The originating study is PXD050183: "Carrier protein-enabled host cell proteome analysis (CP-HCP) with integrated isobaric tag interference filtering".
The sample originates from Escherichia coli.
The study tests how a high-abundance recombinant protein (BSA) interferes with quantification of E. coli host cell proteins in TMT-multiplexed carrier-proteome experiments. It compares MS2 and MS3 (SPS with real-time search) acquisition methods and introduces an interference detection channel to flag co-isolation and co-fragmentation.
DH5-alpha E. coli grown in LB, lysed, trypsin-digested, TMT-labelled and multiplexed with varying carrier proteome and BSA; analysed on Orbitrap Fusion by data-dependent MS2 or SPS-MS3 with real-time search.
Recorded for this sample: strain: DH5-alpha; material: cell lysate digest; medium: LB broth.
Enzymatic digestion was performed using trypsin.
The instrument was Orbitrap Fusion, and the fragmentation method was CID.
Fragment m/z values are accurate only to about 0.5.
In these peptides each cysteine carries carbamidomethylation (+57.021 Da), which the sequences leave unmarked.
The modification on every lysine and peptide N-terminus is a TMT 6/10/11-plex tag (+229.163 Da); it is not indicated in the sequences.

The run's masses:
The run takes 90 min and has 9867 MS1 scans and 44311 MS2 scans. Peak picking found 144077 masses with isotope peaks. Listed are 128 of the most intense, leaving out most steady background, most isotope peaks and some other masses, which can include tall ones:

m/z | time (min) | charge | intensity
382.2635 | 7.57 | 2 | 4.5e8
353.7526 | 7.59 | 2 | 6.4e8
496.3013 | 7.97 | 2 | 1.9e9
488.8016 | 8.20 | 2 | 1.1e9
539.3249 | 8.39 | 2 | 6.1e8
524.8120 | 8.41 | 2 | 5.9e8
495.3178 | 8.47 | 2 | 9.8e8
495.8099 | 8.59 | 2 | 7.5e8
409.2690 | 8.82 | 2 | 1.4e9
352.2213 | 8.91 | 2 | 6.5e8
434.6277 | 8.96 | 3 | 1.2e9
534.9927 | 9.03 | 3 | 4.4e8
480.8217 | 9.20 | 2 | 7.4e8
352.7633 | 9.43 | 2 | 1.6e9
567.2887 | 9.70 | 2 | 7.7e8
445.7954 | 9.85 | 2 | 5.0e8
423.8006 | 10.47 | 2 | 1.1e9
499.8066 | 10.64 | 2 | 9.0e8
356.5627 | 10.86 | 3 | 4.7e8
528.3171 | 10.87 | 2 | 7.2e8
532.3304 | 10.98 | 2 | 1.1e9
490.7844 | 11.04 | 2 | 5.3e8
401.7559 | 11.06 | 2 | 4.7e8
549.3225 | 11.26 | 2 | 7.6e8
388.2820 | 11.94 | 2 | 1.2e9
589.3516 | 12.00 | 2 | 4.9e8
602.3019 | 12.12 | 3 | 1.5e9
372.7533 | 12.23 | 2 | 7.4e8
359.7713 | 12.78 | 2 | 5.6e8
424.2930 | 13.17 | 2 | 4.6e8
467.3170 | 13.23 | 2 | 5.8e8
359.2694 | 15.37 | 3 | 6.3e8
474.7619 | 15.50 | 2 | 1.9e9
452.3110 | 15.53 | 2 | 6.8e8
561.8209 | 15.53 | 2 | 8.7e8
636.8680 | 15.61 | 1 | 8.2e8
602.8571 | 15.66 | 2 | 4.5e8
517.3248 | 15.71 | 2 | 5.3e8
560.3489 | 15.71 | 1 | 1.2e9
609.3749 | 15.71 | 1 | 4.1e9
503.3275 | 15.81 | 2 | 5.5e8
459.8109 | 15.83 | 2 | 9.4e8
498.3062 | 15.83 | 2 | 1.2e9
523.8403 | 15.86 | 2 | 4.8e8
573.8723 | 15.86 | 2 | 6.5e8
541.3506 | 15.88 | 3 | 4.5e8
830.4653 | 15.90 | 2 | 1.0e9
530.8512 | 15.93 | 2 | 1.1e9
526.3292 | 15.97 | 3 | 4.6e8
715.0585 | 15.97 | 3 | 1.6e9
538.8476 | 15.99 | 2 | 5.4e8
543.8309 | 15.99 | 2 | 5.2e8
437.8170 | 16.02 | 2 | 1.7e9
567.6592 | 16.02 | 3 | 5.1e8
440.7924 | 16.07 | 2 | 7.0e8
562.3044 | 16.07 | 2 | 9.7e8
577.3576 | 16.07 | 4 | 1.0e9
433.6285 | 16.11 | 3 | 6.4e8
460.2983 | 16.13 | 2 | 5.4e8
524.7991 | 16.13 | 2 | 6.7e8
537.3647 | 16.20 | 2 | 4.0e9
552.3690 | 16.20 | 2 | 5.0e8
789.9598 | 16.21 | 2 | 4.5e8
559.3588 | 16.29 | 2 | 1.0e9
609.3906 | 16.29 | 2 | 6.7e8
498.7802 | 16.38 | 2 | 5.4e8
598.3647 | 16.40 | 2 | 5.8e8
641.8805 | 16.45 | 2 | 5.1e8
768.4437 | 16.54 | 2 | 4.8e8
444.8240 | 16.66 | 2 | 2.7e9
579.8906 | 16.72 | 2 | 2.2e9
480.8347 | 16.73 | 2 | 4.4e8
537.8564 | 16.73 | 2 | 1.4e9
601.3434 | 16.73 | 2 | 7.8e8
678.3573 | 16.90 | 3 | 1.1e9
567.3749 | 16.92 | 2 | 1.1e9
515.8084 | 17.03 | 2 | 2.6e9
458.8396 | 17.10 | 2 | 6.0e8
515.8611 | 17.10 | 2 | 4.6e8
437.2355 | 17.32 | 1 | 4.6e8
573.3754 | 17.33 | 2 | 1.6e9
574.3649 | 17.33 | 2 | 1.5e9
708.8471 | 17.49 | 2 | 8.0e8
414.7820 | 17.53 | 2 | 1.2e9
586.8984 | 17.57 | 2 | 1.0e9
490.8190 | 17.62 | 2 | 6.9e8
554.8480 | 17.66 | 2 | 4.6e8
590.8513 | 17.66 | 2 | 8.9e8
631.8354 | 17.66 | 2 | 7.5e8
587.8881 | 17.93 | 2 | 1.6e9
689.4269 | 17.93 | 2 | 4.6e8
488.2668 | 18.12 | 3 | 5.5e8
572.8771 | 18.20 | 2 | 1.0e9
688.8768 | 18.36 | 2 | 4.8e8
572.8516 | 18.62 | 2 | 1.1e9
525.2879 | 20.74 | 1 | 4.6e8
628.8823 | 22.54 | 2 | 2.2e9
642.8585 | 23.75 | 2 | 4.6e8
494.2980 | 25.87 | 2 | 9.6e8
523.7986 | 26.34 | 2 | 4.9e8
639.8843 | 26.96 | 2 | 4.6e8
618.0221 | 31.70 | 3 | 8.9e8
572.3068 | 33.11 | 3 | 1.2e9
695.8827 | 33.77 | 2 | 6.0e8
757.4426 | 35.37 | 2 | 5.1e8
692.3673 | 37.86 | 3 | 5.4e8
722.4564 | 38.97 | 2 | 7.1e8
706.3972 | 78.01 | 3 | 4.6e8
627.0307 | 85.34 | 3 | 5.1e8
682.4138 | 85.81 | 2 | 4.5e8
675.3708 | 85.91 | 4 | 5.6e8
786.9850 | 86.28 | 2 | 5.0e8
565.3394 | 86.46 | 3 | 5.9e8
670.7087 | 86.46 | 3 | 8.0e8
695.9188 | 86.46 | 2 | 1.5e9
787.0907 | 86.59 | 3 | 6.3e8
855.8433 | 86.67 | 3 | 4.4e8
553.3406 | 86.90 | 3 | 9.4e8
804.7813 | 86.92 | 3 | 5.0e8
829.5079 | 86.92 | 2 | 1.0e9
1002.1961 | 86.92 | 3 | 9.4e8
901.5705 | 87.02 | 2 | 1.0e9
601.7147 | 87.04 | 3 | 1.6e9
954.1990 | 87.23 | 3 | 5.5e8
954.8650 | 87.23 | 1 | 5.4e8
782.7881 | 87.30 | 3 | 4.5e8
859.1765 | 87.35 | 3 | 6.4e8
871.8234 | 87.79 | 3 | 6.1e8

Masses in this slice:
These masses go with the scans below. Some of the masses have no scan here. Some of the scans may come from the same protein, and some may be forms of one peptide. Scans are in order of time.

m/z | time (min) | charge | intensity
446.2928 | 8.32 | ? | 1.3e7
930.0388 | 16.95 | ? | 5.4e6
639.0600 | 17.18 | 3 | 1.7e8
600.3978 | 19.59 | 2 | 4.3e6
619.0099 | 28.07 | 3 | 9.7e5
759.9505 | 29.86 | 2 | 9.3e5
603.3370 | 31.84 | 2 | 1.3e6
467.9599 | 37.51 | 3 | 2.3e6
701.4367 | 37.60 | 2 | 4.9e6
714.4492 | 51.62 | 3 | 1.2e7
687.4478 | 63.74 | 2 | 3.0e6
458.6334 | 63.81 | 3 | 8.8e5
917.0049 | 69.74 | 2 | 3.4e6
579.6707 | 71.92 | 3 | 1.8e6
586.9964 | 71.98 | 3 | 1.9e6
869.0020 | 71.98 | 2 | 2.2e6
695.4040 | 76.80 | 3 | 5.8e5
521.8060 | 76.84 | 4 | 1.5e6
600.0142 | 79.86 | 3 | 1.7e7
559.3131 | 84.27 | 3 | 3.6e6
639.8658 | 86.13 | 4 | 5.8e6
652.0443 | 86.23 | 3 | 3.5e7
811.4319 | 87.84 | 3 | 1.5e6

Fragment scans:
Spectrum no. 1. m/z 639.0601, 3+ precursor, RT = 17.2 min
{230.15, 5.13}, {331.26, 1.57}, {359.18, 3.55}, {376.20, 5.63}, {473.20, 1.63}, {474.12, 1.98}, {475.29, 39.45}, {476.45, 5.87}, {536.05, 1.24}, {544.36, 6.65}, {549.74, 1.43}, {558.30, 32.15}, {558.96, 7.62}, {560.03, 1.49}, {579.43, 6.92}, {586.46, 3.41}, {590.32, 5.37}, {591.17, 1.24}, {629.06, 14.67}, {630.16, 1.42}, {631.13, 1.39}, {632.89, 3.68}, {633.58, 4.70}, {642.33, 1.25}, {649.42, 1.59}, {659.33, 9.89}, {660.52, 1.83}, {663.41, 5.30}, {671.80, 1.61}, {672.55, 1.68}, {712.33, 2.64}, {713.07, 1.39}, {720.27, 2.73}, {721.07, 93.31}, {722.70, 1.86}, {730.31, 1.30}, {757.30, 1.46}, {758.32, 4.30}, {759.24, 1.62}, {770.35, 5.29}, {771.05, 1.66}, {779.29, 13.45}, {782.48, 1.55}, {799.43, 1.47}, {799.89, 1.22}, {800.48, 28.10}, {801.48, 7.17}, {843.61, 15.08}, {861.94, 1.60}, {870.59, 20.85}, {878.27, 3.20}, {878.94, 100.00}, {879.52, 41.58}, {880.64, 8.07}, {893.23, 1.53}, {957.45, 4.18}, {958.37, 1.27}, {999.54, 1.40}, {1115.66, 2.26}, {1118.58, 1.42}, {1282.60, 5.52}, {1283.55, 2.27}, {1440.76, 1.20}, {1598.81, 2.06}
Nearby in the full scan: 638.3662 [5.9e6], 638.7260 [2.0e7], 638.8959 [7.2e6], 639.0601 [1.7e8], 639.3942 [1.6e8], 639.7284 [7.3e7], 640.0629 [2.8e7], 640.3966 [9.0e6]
Call: ENGEVKPLDVK (0.99)
Protein: Co-chaperonin GroES (groES, P0A6G1)
Matched peaks: 359.18 b1 | 376.20 y1 | 473.20 b2 | 475.29 y2 | 476.45 y2 isotope | 558.30 b6++ | 579.43 y6++ | 590.32 y3 | 591.17 y3 isotope | 629.06 y7++ | 659.33 b4 | 660.52 b4 isotope | 663.41 b8++ | 721.07 b9++ | 758.32 b5 | 759.24 b5 isotope | 779.29 y10++ | 800.48 y5 | 801.48 y5 isotope | 1115.66 b6 | 1440.76 b9

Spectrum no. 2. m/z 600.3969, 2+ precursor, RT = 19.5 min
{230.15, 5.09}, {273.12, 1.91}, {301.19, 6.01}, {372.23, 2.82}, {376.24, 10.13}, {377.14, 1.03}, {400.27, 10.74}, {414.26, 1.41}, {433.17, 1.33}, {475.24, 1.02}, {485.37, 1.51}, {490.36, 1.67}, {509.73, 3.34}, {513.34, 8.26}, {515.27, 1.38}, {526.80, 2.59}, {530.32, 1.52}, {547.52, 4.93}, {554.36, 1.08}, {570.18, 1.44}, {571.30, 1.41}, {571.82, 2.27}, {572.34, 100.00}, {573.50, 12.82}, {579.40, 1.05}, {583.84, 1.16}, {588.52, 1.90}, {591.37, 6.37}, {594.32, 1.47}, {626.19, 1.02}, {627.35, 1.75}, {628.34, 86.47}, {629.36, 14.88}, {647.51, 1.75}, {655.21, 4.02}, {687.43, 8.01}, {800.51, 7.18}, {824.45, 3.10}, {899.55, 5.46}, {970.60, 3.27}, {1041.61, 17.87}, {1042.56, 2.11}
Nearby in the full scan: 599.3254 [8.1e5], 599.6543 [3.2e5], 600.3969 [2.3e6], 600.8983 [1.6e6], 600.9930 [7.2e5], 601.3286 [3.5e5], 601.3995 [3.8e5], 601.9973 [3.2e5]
Call: AVIDPVK (0.99)
Protein: Glutamine--tRNA ligase (glnS, Q8X9H8)
Matched peaks: 301.19 b1 | 372.23 a2 | 376.24 y1 | 377.14 y1 isotope | 400.27 b2 | 513.34 b3 | 572.34 y3 | 573.50 y3 isotope | 591.37 precursor-H2O++ | 628.34 b4 | 629.36 b4 isotope | 687.43 y4 | 800.51 y5 | 824.45 b6 | 899.55 y6

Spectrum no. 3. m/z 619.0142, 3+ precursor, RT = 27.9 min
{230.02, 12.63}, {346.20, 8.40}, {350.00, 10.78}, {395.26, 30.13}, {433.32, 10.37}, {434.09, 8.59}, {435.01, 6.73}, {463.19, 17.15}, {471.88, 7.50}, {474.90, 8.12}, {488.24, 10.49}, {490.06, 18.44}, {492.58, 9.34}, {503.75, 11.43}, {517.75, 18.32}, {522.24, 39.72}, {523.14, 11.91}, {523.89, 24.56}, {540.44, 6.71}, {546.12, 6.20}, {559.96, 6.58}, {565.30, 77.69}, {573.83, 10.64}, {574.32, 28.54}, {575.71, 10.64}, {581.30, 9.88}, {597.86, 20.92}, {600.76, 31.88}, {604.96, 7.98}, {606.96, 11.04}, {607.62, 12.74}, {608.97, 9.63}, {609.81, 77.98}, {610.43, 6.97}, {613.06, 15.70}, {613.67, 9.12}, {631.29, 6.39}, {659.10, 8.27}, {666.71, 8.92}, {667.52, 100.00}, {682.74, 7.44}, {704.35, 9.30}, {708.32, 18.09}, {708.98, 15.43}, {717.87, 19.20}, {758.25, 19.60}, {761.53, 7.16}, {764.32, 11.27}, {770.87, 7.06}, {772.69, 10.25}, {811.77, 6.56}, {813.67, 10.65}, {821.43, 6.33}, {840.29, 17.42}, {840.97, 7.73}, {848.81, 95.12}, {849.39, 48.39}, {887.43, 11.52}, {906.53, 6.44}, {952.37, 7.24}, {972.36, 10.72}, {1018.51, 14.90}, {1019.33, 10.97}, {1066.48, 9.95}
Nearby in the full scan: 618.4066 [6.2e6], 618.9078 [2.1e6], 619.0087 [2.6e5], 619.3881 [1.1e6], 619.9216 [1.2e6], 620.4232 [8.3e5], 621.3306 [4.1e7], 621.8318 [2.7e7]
Call: KSDNMIADTVFR (0.99)
Protein: D-alanyl-D-alanine carboxypeptidase DacB (dacB, P24228)
Matched peaks: 395.26 b3++ | 517.75 b5++ | 522.24 y4 | 523.14 y4 isotope | 565.30 b6-H2O++ | 574.32 b6++ | 600.76 b7-H2O++ | 609.81 b7++ | 613.06 precursor-H2O+++ | 667.52 b8++ | 708.32 y6 | 708.98 b9-H2O++ | 717.87 b9++ | 761.53 a3 | 821.43 y7 | 840.97 b11++ | 952.37 y8 | 1066.48 y9

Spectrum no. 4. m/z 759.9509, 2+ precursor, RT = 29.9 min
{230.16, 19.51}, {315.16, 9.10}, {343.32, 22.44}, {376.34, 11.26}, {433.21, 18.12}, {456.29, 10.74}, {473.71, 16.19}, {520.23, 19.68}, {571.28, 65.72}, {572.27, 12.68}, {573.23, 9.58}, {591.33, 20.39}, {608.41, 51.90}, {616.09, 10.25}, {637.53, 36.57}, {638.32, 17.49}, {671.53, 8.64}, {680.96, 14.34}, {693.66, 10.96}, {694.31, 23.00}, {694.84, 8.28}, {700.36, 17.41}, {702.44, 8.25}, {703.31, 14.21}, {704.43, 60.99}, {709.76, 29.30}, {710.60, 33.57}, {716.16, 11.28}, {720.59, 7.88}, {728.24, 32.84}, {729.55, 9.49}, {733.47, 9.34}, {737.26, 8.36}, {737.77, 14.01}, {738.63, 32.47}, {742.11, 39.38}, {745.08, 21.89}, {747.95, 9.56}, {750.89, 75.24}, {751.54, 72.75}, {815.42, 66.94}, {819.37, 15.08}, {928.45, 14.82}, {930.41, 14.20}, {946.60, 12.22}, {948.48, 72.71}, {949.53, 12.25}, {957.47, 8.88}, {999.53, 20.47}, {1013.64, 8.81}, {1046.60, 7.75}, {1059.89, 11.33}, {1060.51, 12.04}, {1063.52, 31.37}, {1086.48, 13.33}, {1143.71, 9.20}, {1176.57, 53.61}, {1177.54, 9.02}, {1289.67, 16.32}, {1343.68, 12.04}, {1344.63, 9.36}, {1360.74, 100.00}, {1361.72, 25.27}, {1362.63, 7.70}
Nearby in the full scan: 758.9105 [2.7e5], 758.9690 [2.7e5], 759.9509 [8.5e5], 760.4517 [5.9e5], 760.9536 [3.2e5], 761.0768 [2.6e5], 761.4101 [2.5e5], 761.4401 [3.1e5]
Call: IIDEDLASGK (0.99)
Protein: Glutamine--tRNA ligase (glnS, Q8X9H8)
Matched peaks: 315.16 a1 | 343.32 b1 | 376.34 y1 | 433.21 y2 | 456.29 b2 | 520.23 y3 | 571.28 b3 | 572.27 b3 isotope | 591.33 y4 | 700.36 b4 | 704.43 y5 | 750.89 precursor-H2O++ | 815.42 b5 | 819.37 y6 | 928.45 b6 | 948.48 y7 | 949.53 y7 isotope | 999.53 b7 | 1046.60 y8-NH3 | 1063.52 y8 | 1086.48 b8 | 1143.71 b9 | 1176.57 y9 | 1177.54 y9 isotope

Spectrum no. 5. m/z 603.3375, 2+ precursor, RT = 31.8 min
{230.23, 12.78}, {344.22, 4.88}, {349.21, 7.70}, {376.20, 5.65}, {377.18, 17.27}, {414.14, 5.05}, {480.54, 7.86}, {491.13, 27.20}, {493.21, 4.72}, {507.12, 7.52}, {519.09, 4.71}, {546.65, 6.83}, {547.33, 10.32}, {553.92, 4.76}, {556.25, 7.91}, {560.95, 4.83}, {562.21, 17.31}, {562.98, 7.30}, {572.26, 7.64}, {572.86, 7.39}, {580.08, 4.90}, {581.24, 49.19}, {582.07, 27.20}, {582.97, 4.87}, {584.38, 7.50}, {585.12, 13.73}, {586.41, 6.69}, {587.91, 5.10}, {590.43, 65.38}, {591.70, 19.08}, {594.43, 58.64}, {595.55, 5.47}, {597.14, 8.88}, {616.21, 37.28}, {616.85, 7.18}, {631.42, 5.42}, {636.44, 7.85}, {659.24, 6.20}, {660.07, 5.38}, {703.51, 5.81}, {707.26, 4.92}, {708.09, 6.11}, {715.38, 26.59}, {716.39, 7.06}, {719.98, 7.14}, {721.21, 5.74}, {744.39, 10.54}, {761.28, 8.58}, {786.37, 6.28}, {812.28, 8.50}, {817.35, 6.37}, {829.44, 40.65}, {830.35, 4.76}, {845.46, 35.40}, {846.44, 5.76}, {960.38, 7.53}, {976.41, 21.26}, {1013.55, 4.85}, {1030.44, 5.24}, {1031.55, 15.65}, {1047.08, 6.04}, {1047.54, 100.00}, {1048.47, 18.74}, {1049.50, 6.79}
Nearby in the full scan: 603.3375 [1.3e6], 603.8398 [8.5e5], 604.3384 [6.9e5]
Call: FNVPGTWR (0.99)
Protein: D-alanyl-D-alanine carboxypeptidase DacB (dacB, P24228)
Matched peaks: 349.21 a1 | 377.18 b1 | 491.13 b2 | 562.21 a3 | 572.26 b3-H2O | 590.43 b3 | 594.43 precursor-H2O++ | 616.21 y5 | 715.38 y6 | 744.39 b5 | 829.44 y7 | 830.35 y7 isotope | 845.46 b6 | 846.44 b6 isotope | 1013.55 b7-H2O | 1031.55 b7

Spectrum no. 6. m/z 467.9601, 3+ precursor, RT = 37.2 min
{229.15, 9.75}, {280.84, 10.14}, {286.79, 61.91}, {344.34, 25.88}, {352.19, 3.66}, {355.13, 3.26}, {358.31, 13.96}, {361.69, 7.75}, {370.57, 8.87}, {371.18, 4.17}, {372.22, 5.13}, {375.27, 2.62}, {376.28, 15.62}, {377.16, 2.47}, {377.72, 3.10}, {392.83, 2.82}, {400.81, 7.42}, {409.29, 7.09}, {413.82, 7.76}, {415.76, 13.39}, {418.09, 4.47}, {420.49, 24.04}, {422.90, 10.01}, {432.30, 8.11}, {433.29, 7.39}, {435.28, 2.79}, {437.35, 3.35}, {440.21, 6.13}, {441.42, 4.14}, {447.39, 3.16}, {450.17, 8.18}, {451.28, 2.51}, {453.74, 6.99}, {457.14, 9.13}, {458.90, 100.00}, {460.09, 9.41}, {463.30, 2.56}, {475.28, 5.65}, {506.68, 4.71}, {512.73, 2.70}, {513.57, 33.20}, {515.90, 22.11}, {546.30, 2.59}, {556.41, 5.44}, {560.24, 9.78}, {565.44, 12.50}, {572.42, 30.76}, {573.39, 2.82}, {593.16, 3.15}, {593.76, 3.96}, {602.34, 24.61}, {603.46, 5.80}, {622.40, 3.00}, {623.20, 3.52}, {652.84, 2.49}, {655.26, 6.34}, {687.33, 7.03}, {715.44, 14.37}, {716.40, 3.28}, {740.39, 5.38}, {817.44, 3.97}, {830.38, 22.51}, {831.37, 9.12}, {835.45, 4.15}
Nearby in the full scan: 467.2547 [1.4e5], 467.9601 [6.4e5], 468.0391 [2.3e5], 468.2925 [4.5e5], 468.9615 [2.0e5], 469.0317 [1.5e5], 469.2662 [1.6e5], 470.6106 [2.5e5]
Compared with scan 2, this peptide measures about 202.08 Da heavier. Recurring here: scan 2's y1, y3 and y4. Shifted by that mass: scan 2's b2 to 602.34 (b4 here), b3 to 715.44 (b5 here), b4 to 830.38 (b6 here).
Call: AMAVIDPVK (0.99)
Protein: Glutamine--tRNA ligase (glnS, Q8X9H8)
Matched peaks: 286.79 y3++ | 344.34 y4++ | 358.31 y1-H2O or b5++ | 376.28 y1 | 377.16 y1 isotope | 400.81 y5++ | 415.76 b6++ | 432.30 b2 | 450.17 y6++ | 513.57 b8++ | 572.42 y3 | 573.39 y3 isotope | 602.34 b4 | 603.46 b4 isotope | 687.33 y4 | 715.44 b5 | 716.40 b5 isotope | 830.38 b6 | 831.37 b6 isotope

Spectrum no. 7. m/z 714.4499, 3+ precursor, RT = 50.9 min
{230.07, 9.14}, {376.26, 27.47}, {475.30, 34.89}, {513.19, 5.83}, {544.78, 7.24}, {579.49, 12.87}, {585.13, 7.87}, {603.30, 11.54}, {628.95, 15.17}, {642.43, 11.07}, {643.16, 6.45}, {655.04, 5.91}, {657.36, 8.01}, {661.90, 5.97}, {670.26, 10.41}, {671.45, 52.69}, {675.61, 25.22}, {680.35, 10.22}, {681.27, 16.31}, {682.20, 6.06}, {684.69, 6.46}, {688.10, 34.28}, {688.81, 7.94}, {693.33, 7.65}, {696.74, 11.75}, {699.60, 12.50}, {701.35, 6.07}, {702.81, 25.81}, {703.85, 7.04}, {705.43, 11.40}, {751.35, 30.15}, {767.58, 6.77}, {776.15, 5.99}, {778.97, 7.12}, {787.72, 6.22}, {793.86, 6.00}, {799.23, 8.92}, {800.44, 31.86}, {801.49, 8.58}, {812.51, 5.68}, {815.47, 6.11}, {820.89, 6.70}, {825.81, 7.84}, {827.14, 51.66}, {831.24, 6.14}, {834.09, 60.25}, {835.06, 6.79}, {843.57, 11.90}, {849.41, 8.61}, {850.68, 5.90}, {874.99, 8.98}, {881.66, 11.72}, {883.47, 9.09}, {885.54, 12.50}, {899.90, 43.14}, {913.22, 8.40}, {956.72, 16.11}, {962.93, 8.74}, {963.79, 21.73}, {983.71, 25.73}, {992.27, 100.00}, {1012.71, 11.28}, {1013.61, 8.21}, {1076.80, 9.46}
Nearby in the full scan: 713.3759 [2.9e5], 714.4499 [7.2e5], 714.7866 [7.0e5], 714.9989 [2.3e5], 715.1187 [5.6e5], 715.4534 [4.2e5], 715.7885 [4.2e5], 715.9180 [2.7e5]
Compared with scan 1, the neutral mass is about 226.17 Da heavier. The peaks in common include that scan's y1, y2, y5, y6++, y7++ and y10++. Shifted by that mass, divided by the ion's charge: that scan's b2 to 699.60 (b4 here), b4 to 885.54 (b6 here), b6++ to 671.45 (b8++ here), b9++ to 834.09 (b11++ here).
Call: ILENGEVKPLDVK (0.99)
Protein: Co-chaperonin GroES (groES, P0A6G1)
Matched peaks: 376.26 y1 | 475.30 y2 | 579.49 y6++ | 628.95 y7++ | 671.45 b8++ | 693.33 y8++ | 699.60 b4 | 767.58 b10-H2O++ | 778.97 y10++ | 800.44 y5 | 801.49 y5 isotope | 834.09 b11++ | 843.57 y11++ | 883.47 b12++ | 885.54 b6 | 899.90 y12++

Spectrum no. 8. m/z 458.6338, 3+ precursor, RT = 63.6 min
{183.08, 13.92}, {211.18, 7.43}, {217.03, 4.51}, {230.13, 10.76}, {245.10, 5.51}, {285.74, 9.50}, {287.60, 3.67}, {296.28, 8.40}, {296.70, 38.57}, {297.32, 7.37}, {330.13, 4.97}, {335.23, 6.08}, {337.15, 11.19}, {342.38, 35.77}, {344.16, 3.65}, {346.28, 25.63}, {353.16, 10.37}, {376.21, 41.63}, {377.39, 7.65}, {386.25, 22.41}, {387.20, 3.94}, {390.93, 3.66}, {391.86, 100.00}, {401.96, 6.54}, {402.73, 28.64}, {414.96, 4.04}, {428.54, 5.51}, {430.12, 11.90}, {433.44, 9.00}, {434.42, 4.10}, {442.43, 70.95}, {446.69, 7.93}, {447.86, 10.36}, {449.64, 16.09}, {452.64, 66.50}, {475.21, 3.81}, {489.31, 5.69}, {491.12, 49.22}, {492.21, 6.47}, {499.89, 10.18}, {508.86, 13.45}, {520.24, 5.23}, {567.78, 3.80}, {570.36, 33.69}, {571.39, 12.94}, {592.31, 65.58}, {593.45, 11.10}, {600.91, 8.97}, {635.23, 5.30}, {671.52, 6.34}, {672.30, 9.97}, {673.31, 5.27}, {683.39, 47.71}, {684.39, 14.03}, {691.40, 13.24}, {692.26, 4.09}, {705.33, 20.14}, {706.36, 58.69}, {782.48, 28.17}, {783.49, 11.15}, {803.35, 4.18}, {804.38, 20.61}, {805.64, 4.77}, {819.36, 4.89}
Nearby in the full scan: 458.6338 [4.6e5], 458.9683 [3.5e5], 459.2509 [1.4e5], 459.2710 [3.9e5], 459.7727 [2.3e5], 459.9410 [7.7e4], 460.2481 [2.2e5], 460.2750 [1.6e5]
Call: LNLLVTDK (0.99)
Protein: Glutamine--tRNA ligase (glnS, Q8X9H8)
Matched peaks: 285.74 b3++ | 296.70 y3++ | 337.15 y4-H2O++ | 342.38 b4++ | 346.28 y4++ | 376.21 y1 | 377.39 y1 isotope | 391.86 b5++ | 402.73 y5++ | 433.44 b6-H2O++ | 442.43 b6++ | 452.64 precursor-H2O+++ | 491.12 y2 | 492.21 y2 isotope | 499.89 b7++ | 570.36 b3 | 571.39 b3 isotope | 592.31 y3 | 593.45 y3 isotope | 683.39 b4 | 684.39 b4 isotope | 691.40 y4 | 692.26 y4 isotope | 782.48 b5 | 783.49 b5 isotope | 804.38 y5

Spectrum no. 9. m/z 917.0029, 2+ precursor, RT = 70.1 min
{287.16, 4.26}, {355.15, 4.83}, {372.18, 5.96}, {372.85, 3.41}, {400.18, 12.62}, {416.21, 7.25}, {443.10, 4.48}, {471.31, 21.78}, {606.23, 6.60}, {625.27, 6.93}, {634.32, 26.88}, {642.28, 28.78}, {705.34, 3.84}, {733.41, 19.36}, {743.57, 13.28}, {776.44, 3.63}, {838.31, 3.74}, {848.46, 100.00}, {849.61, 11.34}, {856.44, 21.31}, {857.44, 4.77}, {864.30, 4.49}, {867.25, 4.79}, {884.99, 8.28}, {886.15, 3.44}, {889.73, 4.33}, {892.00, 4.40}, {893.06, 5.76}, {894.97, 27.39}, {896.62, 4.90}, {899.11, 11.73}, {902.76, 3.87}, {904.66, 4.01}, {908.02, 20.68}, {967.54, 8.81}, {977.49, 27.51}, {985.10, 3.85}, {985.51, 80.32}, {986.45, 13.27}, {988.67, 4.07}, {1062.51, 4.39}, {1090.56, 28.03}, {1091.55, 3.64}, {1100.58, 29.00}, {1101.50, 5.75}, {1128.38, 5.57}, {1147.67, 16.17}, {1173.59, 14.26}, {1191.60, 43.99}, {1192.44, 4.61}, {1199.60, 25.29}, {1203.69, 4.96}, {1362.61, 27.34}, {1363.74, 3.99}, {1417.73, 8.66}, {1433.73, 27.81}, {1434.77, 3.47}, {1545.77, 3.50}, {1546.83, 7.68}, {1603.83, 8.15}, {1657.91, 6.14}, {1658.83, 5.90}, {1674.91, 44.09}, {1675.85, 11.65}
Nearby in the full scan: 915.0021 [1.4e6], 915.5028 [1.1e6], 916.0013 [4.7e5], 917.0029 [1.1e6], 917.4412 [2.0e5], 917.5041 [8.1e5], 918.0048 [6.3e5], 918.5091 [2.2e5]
Call: GLAYVDELTPEQIR (0.99)
Protein: Glutamine--tRNA ligase (glnS, Q8X9H8)
Matched peaks: 287.16 b1 | 372.18 a2 | 400.18 b2 | 416.21 y3 | 471.31 b3 | 625.27 y5-NH3 | 634.32 b4 | 642.28 y5 | 705.34 a5 | 733.41 b5 | 743.57 y6 | 848.46 b6 | 849.61 b6 isotope | 856.44 y7 | 857.44 y7 isotope | 908.02 precursor-H2O++ | 967.54 y8-H2O | 977.49 b7 | 985.51 y8 | 986.45 y8 isotope | 1062.51 a8 | 1090.56 b8 | 1091.55 b8 isotope | 1100.58 y9 | 1101.50 y9 isotope | 1173.59 b9-H2O | 1191.60 b9 | 1192.44 b9 isotope | 1199.60 y10 | 1362.61 y11 | 1363.74 y11 isotope | 1417.73 b11 | 1433.73 y12 | 1434.77 y12 isotope | 1545.77 b12 | 1546.83 y13 | 1658.83 b13

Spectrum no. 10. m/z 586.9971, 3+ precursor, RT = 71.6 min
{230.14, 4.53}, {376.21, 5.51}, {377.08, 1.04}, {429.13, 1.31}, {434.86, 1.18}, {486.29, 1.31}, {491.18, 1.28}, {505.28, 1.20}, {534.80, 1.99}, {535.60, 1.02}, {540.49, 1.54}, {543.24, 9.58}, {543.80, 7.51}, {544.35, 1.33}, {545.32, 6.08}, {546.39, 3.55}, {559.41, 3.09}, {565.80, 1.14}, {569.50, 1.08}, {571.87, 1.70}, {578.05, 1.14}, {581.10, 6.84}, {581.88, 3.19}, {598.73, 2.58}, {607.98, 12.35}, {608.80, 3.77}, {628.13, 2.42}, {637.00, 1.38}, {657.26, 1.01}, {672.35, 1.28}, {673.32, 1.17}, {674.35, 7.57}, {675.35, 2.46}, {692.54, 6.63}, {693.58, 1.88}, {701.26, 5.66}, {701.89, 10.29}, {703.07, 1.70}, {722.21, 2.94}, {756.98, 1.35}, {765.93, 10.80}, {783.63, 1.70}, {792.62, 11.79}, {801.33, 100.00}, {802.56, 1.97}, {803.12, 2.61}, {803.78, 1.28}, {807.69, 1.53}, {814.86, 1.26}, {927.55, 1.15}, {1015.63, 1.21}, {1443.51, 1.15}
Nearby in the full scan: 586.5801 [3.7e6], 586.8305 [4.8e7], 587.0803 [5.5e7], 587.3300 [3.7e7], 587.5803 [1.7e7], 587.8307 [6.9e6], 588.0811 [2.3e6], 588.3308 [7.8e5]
Call: unidentified

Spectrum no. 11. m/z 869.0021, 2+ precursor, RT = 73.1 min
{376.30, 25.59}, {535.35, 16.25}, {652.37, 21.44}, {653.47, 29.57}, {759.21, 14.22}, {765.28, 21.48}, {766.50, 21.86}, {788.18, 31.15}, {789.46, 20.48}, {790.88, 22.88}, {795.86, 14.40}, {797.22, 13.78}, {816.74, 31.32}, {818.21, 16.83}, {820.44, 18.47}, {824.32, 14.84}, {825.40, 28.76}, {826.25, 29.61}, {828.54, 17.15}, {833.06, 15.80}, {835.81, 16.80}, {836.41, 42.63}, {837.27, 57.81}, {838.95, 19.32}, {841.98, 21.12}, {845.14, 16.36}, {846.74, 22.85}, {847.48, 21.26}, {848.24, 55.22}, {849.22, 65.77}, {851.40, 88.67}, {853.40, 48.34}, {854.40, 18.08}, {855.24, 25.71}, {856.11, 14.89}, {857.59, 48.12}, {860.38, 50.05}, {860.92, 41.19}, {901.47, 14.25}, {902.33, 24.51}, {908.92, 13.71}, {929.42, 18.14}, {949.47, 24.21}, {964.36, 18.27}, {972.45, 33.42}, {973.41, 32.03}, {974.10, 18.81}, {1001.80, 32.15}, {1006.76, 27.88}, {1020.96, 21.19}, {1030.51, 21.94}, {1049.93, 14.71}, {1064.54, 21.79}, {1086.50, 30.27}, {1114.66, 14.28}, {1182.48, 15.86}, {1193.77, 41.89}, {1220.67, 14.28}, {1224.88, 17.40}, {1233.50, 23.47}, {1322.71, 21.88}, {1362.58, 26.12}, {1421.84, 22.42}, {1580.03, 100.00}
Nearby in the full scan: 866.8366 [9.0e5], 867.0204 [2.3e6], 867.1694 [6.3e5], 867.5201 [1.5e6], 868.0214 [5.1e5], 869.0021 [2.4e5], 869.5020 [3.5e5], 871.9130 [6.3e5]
Call: SVEENLALFEK (0.90)
Protein: Glutamine--tRNA ligase (glnS, Q8X9H8)
Matched peaks: 376.30 y1 | 652.37 y3 | 765.28 y4 | 788.18 b5 | 836.41 y5 | 860.38 precursor-H2O++ | 860.92 precursor-NH3++ | 901.47 b6 | 949.47 y6 | 972.45 b7

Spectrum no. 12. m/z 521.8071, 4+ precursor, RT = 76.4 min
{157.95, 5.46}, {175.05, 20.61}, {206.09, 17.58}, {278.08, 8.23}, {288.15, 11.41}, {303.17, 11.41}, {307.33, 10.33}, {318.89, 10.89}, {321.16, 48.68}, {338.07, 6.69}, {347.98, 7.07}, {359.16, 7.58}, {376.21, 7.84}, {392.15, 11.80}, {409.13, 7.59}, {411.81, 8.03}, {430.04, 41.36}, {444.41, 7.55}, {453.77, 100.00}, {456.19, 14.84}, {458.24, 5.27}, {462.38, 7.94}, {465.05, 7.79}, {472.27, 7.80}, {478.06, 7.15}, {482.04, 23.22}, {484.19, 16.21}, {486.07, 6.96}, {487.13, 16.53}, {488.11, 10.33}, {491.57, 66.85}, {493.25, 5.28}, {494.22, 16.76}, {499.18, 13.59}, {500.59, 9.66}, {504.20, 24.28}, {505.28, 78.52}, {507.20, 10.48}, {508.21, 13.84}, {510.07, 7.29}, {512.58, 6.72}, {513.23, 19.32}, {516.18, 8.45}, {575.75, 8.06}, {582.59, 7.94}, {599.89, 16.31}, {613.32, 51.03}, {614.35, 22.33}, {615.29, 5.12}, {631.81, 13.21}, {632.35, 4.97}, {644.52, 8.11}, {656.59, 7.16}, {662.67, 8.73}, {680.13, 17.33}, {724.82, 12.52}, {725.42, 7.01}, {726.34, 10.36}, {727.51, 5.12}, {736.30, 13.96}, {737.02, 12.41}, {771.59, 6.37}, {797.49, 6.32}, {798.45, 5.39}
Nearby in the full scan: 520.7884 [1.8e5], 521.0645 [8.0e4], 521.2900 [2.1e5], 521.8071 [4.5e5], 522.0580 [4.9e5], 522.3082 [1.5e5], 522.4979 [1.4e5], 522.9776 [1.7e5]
Call: GVIHWVSAAHALPVEIR (0.99)
Protein: Glutamine--tRNA ligase (glnS, Q8X9H8)
Matched peaks: 175.05 y1 | 288.15 y2 | 307.33 y5++ | 318.89 b4++ | 411.81 b5++ | 430.04 b10+++ | 453.77 b11+++ | 491.57 b12+++ | 499.18 b3 or y4-NH3 | 505.28 b7++ | 516.18 y4 | 575.75 b9++ | 613.32 y5 | 614.35 y5 isotope | 631.81 y12++ | 644.52 b10++ | 680.13 b11++ | 724.82 y13++ | 726.34 y6 | 727.51 y6 isotope | 736.30 b12++ | 797.49 y7

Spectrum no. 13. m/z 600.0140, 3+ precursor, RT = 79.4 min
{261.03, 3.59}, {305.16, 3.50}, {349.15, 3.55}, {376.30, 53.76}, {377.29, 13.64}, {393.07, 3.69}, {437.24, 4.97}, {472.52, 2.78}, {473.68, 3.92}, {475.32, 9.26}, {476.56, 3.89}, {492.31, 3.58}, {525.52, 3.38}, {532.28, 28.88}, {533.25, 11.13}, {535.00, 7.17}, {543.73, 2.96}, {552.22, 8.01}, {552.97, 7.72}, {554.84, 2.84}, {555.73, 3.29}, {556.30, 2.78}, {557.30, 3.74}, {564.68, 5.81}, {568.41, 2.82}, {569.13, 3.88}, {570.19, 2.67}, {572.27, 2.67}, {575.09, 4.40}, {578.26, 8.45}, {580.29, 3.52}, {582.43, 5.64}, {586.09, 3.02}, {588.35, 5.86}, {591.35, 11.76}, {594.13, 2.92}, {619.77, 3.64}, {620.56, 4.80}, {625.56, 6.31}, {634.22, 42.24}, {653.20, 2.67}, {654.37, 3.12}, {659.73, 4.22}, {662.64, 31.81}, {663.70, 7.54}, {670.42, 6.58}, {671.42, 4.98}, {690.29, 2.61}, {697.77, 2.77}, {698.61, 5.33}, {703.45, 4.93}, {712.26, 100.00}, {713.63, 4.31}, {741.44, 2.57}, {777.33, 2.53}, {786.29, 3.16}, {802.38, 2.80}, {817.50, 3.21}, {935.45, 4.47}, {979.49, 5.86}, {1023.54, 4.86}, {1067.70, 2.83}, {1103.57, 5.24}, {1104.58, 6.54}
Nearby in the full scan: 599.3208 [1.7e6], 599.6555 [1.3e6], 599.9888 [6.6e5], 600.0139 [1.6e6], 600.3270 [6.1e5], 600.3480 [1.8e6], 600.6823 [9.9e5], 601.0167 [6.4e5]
Call: DIVIFNDGYGVK (0.99)
Protein: Co-chaperonin GroES (groES, P0A6G1)
Matched peaks: 376.30 y1 | 377.29 y1 isotope | 475.32 y2 | 532.28 y3 | 533.25 y3 isotope | 552.22 b8++ | 557.30 b3 | 634.22 b9++ | 662.64 b10++ | 670.42 b4 | 712.26 b11++ | 817.50 b5 | 1103.57 b8

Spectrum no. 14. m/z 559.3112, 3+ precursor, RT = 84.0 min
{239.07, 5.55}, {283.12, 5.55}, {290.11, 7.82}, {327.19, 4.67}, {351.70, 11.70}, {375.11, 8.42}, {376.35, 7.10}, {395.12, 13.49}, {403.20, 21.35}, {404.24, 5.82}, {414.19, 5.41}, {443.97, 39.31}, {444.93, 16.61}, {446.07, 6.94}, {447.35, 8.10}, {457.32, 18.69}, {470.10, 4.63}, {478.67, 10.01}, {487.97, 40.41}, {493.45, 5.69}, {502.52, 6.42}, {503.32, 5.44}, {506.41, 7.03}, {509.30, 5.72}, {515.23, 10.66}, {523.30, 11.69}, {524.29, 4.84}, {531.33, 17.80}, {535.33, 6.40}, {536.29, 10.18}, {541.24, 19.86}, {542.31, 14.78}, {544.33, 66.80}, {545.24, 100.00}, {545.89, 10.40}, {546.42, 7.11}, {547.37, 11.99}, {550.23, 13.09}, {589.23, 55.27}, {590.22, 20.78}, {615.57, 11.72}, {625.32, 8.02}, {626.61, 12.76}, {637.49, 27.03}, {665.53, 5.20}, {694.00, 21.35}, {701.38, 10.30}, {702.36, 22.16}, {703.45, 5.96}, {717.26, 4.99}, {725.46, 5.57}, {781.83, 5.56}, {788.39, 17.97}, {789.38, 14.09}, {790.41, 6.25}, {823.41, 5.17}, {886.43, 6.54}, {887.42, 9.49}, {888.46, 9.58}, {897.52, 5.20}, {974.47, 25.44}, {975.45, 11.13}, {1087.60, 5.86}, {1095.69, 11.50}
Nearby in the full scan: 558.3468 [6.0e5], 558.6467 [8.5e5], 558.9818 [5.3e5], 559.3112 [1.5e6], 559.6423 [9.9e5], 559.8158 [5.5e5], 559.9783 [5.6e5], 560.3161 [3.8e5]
Call: QVPFSGEIWIDR (0.99)
Protein: Glutamine--tRNA ligase (glnS, Q8X9H8)
Matched peaks: 290.11 y2 | 351.70 y5++ or b4++ | 403.20 y3 | 404.24 y3 isotope | 414.19 b6-H2O++ | 457.32 b2 | 487.97 b7++ | 535.33 b8-H2O++ | 536.29 b3-H2O | 544.33 b8++ | 589.23 y4 | 590.22 y4 isotope | 637.49 b9++ | 694.00 b10++ | 701.38 b4 | 702.36 y5 | 703.45 y5 isotope | 788.39 b5 | 888.46 y7 | 974.47 b7 | 1087.60 b8

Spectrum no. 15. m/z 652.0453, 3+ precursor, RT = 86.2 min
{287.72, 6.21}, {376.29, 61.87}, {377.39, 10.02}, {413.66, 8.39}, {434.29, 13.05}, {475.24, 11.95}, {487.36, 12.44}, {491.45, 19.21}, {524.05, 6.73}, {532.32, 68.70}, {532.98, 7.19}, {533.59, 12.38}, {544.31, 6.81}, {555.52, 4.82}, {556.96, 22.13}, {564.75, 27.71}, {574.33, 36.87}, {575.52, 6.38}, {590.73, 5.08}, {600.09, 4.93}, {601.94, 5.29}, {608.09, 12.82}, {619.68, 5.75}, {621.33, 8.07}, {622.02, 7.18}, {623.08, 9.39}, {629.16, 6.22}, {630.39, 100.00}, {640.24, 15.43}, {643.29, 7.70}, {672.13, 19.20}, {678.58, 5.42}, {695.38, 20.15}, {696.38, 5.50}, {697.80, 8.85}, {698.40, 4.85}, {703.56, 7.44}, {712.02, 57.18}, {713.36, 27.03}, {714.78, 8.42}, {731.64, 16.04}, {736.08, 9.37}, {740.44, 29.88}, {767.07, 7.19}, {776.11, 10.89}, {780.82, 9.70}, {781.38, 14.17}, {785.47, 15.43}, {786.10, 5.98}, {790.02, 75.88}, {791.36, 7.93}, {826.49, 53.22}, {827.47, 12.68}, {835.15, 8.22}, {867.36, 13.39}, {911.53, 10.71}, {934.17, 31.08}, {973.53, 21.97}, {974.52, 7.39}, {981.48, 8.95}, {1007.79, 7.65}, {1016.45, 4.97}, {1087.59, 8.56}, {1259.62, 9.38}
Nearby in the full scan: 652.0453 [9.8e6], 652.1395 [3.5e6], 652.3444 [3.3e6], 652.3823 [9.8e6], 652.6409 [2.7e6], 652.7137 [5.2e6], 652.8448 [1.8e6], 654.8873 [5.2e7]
Relative to scan 13, this peptide measures about 156.09 Da heavier. Recurring here: that scan's y1, y2 and y3. Shifted by that mass, divided by the ion's charge: scan 13's b3 to 713.36 (b5 here), b4 to 826.49 (b6 here), b5 to 973.53 (b7 here), b8 to 1259.62 (b10 here), b8++ to 630.39 (b10++ here).
Call: VGDIVIFNDGYGVK (0.99)
Protein: Co-chaperonin GroES (groES, P0A6G1)
Matched peaks: 376.29 y1 | 377.39 y1 isotope | 434.29 y6++ | 475.24 y2 | 487.36 b7++ | 491.45 y7++ | 532.32 y3 | 544.31 b8++ | 564.75 y8++ | 601.94 b9++ | 621.33 y9++ or b10-H2O++ | 630.39 b10++ | 695.38 y4 | 696.38 y4 isotope | 712.02 b11++ | 713.36 b5 | 740.44 b12++ | 776.11 y12-H2O++ | 790.02 b13++ | 826.49 b6 | 827.47 b6 isotope | 867.36 y6 | 973.53 b7 | 974.52 b7 isotope | 981.48 y7 | 1087.59 b8 | 1259.62 b10

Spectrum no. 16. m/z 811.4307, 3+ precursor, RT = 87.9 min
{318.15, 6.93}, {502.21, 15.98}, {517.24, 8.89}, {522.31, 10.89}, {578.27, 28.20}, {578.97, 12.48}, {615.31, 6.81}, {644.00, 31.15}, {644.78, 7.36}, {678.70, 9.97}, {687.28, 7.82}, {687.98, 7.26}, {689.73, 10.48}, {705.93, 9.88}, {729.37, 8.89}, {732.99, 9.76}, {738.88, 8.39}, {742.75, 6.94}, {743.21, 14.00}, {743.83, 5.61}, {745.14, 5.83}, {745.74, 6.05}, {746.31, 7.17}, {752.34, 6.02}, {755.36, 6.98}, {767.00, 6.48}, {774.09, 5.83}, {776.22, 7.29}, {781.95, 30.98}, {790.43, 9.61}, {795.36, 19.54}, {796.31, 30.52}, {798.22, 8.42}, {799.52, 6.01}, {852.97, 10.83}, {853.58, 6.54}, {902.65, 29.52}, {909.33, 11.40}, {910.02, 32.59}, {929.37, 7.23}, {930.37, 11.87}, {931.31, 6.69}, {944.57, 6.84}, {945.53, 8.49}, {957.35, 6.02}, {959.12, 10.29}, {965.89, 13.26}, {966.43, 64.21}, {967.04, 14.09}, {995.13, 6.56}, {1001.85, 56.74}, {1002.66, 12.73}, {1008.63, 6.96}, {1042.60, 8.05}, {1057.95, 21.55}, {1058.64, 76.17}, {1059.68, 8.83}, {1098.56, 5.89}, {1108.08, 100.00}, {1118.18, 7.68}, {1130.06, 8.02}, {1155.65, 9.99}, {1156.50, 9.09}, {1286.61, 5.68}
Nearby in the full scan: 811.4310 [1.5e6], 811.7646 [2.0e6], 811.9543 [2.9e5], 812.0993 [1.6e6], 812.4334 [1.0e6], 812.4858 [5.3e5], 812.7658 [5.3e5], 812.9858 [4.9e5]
Call: IDNEEVLIMSESDILAIVEA (0.90)
Protein: Co-chaperonin GroES (groES, P0A6G1)
Matched peaks: 318.15 y3 | 502.21 y5 | 615.31 y6 | 644.00 b9++ | 795.36 b12++ | 852.97 b13++ | 909.33 b14++ | 929.37 b6 | 930.37 y9 | 931.31 y9 isotope | 966.43 b15++ | 1001.85 b16++ | 1042.60 b7 | 1057.95 b17++ | 1098.56 b18-H2O++ | 1108.08 b18++ | 1155.65 b8 | 1156.50 b8 isotope | 1286.61 b9

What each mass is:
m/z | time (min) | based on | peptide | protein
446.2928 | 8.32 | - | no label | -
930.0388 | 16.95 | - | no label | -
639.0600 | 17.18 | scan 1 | ENGEVKPLDVK | groES
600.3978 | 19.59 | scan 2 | AVIDPVK | glnS
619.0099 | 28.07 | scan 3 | KSDNMIADTVFR | dacB
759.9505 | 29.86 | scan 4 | IIDEDLASGK | glnS
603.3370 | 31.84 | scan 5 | FNVPGTWR | dacB
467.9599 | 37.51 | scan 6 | AMAVIDPVK | glnS
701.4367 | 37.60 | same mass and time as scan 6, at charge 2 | AMAVIDPVK | glnS
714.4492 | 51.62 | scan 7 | ILENGEVKPLDVK | groES
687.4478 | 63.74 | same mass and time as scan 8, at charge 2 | LNLLVTDK | glnS
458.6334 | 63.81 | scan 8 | LNLLVTDK | glnS
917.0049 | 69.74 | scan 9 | GLAYVDELTPEQIR | glnS
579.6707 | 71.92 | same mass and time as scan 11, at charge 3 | SVEENLALFEK | glnS
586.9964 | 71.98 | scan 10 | no label | -
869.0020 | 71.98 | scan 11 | SVEENLALFEK | glnS
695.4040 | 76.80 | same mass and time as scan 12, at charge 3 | GVIHWVSAAHALPVEIR | glnS
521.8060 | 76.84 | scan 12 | GVIHWVSAAHALPVEIR | glnS
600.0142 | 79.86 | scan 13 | DIVIFNDGYGVK | groES
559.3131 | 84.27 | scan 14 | QVPFSGEIWIDR | glnS
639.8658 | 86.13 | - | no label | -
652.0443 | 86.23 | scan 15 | VGDIVIFNDGYGVK | groES
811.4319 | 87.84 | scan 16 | IDNEEVLIMSESDILAIVEA | groES

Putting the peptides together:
- Scans 1, 7, 13, 15 and 16: 5 peptides of Co-chaperonin GroES (groES, P0A6G1). These scans cover residues 48-74 and 78-97 of its 97 residues.
- Scans 2, 4, 6, 8, 9, 11, 12 and 14: 8 peptides of Glutamine--tRNA ligase (glnS, Q8X9H8). These scans cover residues 15-24, 118-131, 150-160, 274-281, 343-351, 379-390 and 455-471 of its 554 residues.
- Scans 3 and 5: 2 peptides of D-alanyl-D-alanine carboxypeptidase DacB (dacB, P24228). These scans cover residues 305-316 and 323-330 of its 477 residues.